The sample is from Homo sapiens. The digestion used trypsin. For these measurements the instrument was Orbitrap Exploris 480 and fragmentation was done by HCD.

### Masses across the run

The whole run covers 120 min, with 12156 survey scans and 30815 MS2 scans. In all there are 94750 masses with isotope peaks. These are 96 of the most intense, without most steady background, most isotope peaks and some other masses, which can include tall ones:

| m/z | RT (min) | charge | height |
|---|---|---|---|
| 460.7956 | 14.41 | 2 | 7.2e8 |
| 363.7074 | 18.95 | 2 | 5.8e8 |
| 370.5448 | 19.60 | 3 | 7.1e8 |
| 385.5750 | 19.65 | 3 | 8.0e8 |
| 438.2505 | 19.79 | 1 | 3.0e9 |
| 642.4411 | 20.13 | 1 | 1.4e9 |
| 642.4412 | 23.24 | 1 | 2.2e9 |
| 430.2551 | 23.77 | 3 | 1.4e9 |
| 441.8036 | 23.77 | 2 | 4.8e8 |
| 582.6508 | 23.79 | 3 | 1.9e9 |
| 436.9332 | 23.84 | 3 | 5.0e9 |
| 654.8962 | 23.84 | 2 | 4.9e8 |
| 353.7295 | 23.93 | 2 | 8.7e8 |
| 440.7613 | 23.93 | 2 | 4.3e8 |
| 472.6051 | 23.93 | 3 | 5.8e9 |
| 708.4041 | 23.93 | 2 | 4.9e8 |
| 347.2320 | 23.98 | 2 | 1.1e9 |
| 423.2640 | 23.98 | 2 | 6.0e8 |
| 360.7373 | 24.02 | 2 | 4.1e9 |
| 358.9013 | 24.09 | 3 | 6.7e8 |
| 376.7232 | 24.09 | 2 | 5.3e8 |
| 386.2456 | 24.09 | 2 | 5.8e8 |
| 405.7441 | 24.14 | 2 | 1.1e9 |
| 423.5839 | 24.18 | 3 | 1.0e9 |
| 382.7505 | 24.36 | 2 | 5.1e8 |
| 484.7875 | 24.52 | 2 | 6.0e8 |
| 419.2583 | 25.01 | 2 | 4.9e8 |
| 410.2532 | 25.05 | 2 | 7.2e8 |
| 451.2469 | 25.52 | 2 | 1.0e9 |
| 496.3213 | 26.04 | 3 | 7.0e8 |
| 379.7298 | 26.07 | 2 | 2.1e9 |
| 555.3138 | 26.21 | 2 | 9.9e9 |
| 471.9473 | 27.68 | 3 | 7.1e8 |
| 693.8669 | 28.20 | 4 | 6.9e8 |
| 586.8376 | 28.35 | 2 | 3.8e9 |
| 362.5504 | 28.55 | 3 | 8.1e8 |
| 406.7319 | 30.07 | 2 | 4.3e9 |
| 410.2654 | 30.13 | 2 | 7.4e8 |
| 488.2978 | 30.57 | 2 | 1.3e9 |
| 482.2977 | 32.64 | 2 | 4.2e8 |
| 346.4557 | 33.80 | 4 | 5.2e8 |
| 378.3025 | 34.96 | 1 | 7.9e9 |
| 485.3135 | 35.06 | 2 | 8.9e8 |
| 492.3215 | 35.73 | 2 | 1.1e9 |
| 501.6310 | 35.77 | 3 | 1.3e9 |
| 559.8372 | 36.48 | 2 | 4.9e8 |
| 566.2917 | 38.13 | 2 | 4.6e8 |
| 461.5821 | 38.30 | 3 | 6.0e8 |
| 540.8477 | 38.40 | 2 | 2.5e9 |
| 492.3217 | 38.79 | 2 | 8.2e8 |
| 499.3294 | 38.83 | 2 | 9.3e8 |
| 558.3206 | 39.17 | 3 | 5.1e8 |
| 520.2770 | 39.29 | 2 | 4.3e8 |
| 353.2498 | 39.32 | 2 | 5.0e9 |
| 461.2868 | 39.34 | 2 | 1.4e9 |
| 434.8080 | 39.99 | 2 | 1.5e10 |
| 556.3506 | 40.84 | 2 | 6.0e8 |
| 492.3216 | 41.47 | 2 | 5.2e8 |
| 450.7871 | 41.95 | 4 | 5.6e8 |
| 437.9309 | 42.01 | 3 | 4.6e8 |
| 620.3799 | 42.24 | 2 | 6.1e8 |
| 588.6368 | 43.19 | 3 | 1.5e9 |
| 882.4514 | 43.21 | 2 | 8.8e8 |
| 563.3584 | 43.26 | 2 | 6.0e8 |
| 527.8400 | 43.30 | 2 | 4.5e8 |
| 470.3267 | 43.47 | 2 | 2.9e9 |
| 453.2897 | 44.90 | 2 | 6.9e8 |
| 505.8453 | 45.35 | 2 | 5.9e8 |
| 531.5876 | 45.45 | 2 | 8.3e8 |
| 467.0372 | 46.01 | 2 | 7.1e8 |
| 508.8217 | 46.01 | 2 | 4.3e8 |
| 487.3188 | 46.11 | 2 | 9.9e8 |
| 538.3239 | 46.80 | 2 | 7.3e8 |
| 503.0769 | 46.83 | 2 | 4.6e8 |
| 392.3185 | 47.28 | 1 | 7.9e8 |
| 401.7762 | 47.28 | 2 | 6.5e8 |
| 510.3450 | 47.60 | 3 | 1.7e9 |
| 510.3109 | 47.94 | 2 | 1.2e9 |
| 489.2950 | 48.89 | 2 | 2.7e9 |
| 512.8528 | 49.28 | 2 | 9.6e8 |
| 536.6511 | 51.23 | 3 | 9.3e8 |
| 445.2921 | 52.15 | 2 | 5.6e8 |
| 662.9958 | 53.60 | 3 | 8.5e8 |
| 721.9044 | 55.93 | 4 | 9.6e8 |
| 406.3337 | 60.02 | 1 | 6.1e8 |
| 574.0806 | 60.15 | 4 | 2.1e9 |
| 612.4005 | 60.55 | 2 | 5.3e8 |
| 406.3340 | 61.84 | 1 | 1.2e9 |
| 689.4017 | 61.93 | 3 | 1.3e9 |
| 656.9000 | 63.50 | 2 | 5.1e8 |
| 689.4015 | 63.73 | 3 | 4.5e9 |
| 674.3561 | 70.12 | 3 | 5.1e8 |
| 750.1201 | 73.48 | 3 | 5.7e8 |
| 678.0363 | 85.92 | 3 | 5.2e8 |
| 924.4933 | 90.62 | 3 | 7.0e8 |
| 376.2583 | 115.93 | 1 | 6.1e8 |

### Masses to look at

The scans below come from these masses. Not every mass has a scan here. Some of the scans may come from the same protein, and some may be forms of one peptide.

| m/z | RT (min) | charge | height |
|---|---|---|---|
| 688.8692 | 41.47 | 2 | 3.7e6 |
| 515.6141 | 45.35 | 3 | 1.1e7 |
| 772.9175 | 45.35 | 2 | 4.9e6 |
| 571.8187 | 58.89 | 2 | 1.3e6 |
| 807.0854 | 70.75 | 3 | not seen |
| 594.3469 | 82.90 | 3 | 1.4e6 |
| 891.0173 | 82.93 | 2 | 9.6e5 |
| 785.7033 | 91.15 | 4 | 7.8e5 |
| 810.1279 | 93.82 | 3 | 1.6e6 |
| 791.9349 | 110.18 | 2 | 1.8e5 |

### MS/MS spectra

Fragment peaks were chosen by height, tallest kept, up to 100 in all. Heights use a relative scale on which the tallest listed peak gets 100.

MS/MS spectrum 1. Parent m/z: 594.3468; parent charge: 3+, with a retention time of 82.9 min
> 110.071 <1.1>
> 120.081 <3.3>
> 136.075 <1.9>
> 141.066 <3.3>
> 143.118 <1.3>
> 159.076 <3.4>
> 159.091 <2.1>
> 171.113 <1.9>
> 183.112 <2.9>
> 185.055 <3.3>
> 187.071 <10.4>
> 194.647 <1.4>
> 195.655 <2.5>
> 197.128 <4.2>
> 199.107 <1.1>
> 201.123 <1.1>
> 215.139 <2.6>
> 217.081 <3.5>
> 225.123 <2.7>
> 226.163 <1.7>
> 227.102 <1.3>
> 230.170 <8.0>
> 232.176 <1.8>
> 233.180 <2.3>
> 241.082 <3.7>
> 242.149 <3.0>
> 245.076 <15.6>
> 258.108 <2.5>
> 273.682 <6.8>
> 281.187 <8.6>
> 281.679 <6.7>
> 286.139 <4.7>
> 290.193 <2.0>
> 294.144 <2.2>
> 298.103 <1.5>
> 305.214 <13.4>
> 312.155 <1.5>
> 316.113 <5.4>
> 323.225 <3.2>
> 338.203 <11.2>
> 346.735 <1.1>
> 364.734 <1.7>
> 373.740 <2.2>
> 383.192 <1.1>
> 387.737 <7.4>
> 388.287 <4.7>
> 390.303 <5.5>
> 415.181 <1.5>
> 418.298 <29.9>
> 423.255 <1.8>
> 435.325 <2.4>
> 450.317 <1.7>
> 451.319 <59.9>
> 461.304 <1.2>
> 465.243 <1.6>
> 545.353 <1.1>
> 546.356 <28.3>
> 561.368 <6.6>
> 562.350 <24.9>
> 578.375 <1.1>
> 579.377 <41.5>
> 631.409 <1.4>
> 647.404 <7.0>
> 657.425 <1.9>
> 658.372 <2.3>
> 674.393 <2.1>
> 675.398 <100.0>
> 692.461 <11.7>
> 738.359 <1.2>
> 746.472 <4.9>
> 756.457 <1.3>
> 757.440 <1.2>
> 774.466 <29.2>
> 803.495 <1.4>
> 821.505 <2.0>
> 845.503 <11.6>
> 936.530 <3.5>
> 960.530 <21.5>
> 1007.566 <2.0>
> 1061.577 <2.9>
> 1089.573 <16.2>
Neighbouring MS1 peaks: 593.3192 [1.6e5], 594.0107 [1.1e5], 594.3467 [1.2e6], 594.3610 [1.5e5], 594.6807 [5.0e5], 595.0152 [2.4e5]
Rank 1: (+304.21)-IQEVADELQK(+304.21) (almost certain)
Source protein: ADP-ribosylation factor 4 (ARF4, P18085)
Peak identities:
mz,ion
143.118,int. VA-CO
159.076,int. AD-CO
171.113,int. VA
187.071,int. AD
217.081,int. DE-CO
226.163,y1++
242.149,int. LQ
245.076,int. DE
258.108,int. QE
281.679,y2-NH3++
286.139,int. VAD
290.193,y2++
298.103,int. ADE-H2O
305.214,tag ion
316.113,int. ADE
346.735,y3++
390.303,a1
415.181,int. EVAD
418.298,b1
451.319,y1
546.356,b2
561.368,y2-H2O
562.350,y2-NH3
579.377,y2
647.404,a3
658.372,b3-NH3
675.398,b3
692.461,y3
746.472,a4
756.457,b4-H2O
757.440,b4-NH3
774.466,b4
803.495,y4-H2O
821.505,y4
845.503,b5
936.530,y5
960.530,b6
1007.566,y6
1061.577,a7
1089.573,b7

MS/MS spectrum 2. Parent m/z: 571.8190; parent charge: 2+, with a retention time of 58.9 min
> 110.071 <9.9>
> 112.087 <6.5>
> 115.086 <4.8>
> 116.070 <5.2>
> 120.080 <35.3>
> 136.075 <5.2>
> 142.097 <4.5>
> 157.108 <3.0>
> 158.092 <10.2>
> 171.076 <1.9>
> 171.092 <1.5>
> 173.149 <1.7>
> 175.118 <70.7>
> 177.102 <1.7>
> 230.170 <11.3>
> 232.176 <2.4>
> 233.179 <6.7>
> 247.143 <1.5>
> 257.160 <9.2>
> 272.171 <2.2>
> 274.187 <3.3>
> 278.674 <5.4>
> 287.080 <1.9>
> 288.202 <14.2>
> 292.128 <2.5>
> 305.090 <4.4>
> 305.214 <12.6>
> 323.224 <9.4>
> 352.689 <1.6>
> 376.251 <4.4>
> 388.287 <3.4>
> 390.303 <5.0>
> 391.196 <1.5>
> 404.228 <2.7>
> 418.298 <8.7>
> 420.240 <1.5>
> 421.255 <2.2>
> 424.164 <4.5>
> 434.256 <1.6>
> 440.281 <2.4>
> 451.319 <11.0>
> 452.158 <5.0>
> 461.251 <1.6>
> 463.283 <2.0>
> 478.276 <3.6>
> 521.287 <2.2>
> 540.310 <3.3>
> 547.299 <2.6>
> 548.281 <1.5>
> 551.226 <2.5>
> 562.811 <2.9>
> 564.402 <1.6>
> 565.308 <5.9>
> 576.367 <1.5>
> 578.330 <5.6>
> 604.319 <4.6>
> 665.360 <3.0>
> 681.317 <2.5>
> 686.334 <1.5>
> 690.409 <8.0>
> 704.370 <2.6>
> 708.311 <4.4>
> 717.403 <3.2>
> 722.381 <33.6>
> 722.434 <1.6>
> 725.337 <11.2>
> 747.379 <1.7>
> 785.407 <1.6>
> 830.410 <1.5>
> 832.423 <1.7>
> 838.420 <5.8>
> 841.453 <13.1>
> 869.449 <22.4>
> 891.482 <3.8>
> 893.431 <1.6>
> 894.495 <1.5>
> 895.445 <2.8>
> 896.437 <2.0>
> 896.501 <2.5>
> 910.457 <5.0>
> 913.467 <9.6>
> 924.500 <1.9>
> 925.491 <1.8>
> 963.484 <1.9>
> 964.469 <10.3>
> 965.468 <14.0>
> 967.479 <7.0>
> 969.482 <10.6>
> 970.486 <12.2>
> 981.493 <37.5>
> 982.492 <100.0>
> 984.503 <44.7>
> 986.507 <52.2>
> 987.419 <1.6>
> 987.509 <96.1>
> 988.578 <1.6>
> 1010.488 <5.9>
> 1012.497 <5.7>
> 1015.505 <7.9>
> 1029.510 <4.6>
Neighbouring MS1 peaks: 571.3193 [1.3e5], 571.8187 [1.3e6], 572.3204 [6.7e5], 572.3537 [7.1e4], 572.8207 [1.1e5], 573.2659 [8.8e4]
Rank 1: (+304.21)-LC(+57.02)SGFVR (almost certain)
Source protein: von Willebrand factor (VWF, P04275)
Peak identities:
mz,ion
112.087,Imm-R-NH3
120.080,Imm-F
157.108,y1-H2O
158.092,y1-NH3
175.118,y1
257.160,y2-NH3
274.187,y2
287.080,int. C(+57.02)SG-H2O
292.128,int. SGF
305.090,int. C(+57.02)SG
305.214,tag ion
390.303,a1
391.196,int. SGFV
404.228,y3-NH3
418.298,b1
421.255,y3
452.158,int. C(+57.02)SGF
461.251,y4-NH3
478.276,y4
547.299,y5-H2O
548.281,y5-NH3
562.811,prec-H2O++
565.308,y5
578.330,b2
665.360,b3
704.370,b4-H2O
708.311,y6-NH3
722.381,b4
725.337,y6
841.453,a5
869.449,b5

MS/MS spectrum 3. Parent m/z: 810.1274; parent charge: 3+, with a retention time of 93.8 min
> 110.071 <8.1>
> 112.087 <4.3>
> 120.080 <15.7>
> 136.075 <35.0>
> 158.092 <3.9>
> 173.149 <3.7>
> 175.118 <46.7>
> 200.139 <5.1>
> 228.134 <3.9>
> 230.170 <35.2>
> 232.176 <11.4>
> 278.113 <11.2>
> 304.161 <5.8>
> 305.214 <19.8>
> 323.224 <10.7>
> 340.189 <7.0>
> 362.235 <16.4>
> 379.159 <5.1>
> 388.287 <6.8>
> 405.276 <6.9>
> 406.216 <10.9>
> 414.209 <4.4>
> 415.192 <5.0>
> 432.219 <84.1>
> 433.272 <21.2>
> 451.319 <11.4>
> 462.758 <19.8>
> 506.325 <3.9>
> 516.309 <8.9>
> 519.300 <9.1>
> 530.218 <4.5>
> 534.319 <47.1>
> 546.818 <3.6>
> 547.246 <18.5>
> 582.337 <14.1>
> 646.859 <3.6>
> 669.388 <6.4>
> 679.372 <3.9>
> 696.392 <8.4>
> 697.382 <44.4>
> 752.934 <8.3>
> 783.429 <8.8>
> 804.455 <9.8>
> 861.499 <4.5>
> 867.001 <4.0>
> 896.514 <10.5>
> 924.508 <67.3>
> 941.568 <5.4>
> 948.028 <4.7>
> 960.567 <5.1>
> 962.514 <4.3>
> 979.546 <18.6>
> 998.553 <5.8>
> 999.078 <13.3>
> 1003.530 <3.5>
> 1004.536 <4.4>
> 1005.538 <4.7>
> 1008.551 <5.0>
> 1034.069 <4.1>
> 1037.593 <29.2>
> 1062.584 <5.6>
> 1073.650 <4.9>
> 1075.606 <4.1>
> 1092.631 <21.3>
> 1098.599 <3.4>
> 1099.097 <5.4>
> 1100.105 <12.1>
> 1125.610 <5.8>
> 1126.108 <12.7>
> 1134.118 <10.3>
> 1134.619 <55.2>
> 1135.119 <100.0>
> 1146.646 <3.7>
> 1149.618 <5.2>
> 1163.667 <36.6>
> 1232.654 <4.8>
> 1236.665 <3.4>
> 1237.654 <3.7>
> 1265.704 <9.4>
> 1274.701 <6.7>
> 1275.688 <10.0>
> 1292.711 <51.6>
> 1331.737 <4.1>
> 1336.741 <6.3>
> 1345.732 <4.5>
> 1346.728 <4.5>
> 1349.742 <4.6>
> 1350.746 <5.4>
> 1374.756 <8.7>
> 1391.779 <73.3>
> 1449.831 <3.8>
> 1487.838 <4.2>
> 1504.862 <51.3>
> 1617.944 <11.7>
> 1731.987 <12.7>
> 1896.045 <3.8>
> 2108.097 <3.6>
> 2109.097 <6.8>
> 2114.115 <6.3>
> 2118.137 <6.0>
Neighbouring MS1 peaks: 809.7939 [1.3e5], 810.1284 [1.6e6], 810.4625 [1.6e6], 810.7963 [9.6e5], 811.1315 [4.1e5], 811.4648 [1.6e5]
Rank 1: unidentified

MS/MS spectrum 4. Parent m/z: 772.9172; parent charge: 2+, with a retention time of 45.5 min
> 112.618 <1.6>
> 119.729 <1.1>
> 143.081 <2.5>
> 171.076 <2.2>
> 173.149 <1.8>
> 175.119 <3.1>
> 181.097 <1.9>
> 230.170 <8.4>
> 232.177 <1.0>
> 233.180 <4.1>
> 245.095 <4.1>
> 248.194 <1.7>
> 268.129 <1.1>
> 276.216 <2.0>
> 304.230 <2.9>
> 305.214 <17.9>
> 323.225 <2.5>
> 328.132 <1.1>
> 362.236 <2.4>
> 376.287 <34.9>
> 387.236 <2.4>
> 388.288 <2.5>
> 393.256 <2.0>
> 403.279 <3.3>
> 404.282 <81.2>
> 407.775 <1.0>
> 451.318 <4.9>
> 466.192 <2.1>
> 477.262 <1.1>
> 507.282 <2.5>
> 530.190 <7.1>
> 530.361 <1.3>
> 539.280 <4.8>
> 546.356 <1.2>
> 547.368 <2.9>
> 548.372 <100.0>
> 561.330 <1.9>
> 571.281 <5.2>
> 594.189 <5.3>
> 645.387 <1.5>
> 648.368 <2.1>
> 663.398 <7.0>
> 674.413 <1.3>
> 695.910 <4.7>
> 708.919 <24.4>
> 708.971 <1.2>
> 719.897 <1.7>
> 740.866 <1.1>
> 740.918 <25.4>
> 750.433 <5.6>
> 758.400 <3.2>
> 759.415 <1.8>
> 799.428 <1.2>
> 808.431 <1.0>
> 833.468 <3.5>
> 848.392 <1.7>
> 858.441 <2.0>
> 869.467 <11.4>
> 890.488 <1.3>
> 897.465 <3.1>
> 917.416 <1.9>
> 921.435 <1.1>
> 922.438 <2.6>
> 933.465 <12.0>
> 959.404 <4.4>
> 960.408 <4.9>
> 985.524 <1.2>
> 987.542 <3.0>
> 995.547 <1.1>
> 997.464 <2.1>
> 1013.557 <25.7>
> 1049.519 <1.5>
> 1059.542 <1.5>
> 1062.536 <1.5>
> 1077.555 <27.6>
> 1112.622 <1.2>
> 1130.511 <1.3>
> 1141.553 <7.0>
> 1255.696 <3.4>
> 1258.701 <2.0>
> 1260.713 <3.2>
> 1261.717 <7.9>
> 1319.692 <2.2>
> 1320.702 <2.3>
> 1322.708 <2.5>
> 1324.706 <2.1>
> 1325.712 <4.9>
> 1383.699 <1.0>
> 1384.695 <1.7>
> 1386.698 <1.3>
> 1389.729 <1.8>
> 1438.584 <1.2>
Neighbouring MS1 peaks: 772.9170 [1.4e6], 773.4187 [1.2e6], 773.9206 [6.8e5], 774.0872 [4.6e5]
Rank 1: (+304.21)-VPM(+15.99)M(+15.99)SDPK(+304.21) (almost certain)
Source protein: Pigment epithelium-derived factor (SERPINF1, P36955)
Peak identities:
mz,ion
245.095,int. PM(+15.99)
305.214,tag ion
376.287,a1
404.282,b1
451.318,y1
530.361,y2-H2O
539.280,y7-CH4SO++
548.372,y2
571.281,y7++
594.189,int. PM(+15.99)M(+15.99)SD
645.387,y3-H2O
648.368,b3
663.398,y3
740.918,prec-CH4SO++
750.433,y4
833.468,y5-CH4SO
897.465,y5
933.465,b6-CH4SO
997.464,b6
1077.555,y7-CH4SO
1141.553,y7

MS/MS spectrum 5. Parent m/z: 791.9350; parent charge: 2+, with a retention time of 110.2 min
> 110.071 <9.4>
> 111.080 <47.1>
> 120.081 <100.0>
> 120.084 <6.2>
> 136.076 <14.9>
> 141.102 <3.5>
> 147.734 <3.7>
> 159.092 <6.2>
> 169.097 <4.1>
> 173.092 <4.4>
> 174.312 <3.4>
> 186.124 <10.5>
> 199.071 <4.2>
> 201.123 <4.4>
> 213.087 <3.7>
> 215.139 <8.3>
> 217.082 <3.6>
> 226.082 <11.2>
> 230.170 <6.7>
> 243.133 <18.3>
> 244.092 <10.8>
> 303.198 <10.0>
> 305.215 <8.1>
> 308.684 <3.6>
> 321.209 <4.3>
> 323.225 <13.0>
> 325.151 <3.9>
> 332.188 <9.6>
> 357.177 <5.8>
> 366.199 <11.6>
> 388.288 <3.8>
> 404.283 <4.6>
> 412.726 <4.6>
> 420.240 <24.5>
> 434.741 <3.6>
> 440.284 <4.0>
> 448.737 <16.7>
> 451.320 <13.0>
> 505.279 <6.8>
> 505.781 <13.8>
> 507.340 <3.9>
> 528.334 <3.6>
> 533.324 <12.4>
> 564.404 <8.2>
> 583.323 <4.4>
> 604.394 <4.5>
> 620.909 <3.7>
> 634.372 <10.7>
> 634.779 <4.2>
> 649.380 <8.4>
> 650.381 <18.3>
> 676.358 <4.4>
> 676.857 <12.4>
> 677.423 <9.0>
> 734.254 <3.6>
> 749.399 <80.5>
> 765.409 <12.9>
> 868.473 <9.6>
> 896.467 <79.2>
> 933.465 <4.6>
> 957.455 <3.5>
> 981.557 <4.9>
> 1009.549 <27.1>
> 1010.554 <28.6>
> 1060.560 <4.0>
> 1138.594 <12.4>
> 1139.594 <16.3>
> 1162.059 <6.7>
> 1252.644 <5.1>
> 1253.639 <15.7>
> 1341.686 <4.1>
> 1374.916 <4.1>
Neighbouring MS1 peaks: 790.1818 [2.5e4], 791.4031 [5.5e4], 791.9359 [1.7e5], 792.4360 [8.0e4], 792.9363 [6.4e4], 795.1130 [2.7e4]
Rank 1: unassigned

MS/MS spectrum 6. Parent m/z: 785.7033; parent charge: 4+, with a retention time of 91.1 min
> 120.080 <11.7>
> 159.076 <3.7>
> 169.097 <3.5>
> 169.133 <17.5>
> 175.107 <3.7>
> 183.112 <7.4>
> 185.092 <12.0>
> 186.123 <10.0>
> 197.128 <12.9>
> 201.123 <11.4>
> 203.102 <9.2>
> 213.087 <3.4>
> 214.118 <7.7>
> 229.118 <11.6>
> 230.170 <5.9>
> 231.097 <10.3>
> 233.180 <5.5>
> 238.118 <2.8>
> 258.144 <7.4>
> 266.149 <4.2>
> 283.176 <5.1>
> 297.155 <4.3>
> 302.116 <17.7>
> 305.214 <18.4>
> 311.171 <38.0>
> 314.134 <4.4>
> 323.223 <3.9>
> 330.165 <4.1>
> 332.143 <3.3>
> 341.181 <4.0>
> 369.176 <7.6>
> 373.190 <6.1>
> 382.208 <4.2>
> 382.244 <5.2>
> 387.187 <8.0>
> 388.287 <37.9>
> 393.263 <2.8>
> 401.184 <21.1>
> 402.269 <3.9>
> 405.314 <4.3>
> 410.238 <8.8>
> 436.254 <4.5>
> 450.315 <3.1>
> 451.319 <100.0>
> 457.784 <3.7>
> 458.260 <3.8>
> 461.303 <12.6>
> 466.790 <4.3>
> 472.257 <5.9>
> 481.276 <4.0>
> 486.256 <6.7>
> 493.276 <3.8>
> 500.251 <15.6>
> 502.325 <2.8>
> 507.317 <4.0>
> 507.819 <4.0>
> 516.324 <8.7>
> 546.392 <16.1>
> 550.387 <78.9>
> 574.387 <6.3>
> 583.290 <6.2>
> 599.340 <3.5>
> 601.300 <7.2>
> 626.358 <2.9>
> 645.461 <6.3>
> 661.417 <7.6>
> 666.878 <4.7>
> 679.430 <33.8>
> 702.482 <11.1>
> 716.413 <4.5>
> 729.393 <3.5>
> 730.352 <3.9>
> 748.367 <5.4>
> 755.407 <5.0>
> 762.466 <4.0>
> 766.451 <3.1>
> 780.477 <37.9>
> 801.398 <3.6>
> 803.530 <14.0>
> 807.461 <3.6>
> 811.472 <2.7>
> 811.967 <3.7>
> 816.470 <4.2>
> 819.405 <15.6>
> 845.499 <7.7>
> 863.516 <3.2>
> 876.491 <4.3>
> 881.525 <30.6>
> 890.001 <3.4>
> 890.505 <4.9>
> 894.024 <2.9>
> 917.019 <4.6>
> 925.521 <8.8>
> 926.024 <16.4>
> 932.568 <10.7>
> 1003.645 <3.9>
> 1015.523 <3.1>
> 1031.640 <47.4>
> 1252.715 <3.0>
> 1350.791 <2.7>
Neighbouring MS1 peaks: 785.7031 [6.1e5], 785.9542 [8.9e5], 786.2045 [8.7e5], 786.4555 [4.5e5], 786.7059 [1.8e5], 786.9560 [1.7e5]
Rank 1: VETGVLK(+304.21)P(+15.99)GMVVTFAPVNVTTEVK(+304.21) (more likely than not) or VETGVLK(+304.21)PGM(+15.99)VVTFAPVNVTTEVK(+304.21) (less likely)
The fragments leave the site open.
Source protein: Elongation factor 1-alpha 1 (EEF1A1, P68104) (or a close relative)
Peak identities (top candidate):
mz,ion
120.080,Imm-F
159.076,int. TG
169.097,int. AP
169.133,int. PV-CO
175.107,int. TT-CO
185.092,int. TT-H2O
186.123,int. VN-CO
197.128,int. PV
201.123,a2
203.102,int. TT
213.087,int. ET-H2O
214.118,int. VN
229.118,b2
231.097,int. ET
258.144,int. TGV
302.116,int. P(+15.99)GM
305.214,tag ion
311.171,int. PVN
314.134,int. TTE-H2O
330.165,b3
332.143,int. TTE
369.176,b4-H2O
382.208,int. APVN
387.187,b4
401.184,int. P(+15.99)GMV
410.238,int. PVNV
451.319,y1
458.260,a5
486.256,b5
500.251,int. P(+15.99)GMVV
507.317,b7-H2O++
507.819,b7-H2O++ 13C
516.324,b7++
546.392,int. LK(+304.21)
550.387,y2
599.340,b6
601.300,int. P(+15.99)GMVVT
645.461,int. VLK(+304.21)
661.417,y3-H2O
666.878,b10++
679.430,y3
702.482,int. GVLK(+304.21)
716.413,b11++
762.466,y4-H2O
780.477,y4
807.461,b13-H2O++
816.470,b13++
863.516,y5-H2O
881.525,y5
890.001,b14++
890.505,b14++ 13C
925.521,b15++
926.024,b15++ 13C
1003.645,a7
1031.640,b7

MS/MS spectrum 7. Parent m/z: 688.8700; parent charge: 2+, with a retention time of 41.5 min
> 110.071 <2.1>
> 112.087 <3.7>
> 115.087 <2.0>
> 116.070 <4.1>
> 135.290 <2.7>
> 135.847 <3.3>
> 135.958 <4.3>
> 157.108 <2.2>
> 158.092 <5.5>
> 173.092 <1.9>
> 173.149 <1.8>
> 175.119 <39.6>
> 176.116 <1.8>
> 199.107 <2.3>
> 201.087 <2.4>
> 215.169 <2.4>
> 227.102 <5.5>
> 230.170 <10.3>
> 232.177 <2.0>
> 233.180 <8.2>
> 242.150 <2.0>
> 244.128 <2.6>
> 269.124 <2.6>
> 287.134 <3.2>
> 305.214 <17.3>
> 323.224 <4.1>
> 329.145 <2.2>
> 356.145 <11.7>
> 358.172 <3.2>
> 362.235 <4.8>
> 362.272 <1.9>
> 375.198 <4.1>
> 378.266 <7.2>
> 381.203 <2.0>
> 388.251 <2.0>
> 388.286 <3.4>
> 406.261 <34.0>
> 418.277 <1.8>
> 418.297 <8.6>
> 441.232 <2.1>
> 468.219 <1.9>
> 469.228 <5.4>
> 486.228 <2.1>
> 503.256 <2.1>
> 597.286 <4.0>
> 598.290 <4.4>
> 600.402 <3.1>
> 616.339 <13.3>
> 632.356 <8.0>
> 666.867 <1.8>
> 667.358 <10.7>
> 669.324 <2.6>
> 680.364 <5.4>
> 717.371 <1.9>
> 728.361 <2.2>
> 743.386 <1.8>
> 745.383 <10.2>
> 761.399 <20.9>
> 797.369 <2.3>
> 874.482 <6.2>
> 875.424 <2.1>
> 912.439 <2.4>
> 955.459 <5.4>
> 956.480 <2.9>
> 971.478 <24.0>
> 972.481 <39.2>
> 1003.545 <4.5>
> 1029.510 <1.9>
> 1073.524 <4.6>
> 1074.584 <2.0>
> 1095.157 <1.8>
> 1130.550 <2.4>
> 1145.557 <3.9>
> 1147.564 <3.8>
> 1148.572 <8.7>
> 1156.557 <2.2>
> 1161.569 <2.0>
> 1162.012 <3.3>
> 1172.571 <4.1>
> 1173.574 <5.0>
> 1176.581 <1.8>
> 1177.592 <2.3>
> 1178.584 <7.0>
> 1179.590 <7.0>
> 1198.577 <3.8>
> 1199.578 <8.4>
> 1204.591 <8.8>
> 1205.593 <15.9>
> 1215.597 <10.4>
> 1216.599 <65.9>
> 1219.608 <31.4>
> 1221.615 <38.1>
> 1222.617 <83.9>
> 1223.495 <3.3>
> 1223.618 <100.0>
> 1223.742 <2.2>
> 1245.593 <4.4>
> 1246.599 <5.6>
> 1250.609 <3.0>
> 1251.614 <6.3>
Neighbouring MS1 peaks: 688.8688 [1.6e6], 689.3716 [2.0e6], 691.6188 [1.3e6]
Rank 1: (+304.21)-TPEELQAER (almost certain)
Source protein: Liver carboxylesterase 1 (CES1, P23141)
Peak identities:
mz,ion
112.087,Imm-R-NH3
157.108,y1-H2O
158.092,y1-NH3
175.119,y1
287.134,y2-NH3
305.214,tag ion
329.145,int. QAE
356.145,int. PEE
358.172,y3-NH3
375.198,y3
378.266,a1
406.261,b1
469.228,int. PEEL
486.228,y4-NH3
503.256,y4
597.286,int. PEELQ
616.339,y5
632.356,b3
728.361,y6-NH3
743.386,b4-H2O
745.383,y6
761.399,b4
874.482,b5
971.478,y8

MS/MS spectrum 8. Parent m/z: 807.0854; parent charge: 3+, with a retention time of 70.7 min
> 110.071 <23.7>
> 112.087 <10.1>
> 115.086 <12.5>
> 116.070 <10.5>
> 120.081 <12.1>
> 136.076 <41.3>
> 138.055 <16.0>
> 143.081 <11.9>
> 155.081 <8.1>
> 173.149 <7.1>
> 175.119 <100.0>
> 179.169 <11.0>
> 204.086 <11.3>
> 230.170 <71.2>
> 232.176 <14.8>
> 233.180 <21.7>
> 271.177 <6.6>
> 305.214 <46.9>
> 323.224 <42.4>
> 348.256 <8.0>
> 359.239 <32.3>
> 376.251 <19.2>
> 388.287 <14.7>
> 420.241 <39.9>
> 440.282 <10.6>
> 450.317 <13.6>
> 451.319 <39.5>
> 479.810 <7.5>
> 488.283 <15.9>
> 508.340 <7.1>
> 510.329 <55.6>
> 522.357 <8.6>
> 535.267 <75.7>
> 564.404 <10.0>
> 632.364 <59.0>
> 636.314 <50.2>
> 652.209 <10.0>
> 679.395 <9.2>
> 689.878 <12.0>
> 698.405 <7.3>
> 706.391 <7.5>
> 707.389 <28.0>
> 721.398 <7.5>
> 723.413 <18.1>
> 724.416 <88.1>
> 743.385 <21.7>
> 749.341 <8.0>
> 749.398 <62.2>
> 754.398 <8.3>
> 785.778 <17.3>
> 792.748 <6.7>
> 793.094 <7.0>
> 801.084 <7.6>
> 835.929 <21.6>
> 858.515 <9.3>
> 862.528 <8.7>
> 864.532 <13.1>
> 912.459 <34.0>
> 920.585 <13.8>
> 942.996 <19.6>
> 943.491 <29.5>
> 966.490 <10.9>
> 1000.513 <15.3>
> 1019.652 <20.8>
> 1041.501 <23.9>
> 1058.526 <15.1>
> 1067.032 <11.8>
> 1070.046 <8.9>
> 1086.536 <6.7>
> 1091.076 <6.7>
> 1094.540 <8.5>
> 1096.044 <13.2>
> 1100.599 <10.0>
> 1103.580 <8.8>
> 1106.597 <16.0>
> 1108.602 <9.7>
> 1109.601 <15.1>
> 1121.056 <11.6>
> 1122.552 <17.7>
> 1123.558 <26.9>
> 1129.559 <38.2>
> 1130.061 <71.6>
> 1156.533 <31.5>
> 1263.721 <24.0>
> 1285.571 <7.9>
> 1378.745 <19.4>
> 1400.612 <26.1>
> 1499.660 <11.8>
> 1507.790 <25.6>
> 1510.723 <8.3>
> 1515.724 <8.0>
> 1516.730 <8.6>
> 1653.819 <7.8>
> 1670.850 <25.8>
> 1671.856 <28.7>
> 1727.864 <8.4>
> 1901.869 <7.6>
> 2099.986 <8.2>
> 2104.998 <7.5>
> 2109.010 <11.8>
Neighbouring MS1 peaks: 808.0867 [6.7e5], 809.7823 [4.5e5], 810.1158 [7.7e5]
Rank 1: (+304.21)-DDTIYEDEDVK(+304.21)EAIR (almost certain)
Source protein: Cytochrome b-c1 complex subunit 7 (UQCRB, P14927)
Peak identities:
mz,ion
112.087,Imm-R-NH3
136.076,Imm-Y
175.119,y1
271.177,y2-NH3
305.214,tag ion
359.239,y3
420.241,b1
488.283,y4
510.329,y6++
535.267,b2
632.364,y8++
636.314,b3
689.878,y9++
749.398,b4
754.398,y10++
801.084,prec-H2O+++
835.929,y11++
912.459,b5
920.585,y5
942.996,y13++
943.491,y13++ 13C
966.490,b11++
1000.513,y14++
1019.652,y6
1041.501,b6
1156.533,b7
1263.721,y8
1285.571,b8
1378.745,y9
1400.612,b9
1499.660,b10
1507.790,y10
1653.819,y11-NH3
1670.850,y11
1671.856,y11 13C

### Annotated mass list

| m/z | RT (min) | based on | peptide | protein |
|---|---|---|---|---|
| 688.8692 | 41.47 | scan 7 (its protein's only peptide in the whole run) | (+304.21)-TPEELQAER | CES1 (rests on one peptide) |
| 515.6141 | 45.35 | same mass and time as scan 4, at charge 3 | (+304.21)-VPM(+15.99)M(+15.99)SDPK(+304.21) | SERPINF1 |
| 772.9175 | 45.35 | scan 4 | (+304.21)-VPM(+15.99)M(+15.99)SDPK(+304.21) | SERPINF1 |
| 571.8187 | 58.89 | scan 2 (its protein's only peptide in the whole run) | (+304.21)-LC(+57.02)SGFVR | VWF (rests on one peptide) |
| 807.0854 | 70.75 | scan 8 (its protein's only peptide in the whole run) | (+304.21)-DDTIYEDEDVK(+304.21)EAIR | UQCRB (rests on one peptide) |
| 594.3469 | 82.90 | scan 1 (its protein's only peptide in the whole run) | (+304.21)-IQEVADELQK(+304.21) | ARF4 (rests on one peptide) |
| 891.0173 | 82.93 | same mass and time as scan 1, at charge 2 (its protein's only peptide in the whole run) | (+304.21)-IQEVADELQK(+304.21) | ARF4 (rests on one peptide) |
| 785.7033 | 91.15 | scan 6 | VETGVLK(+304.21)P(+15.99)GMVVTFAPVNVTTEVK(+304.21) (site uncertain) | EEF1A1 (or a close relative) |
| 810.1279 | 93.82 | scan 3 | unknown | - |
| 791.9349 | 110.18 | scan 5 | unknown | - |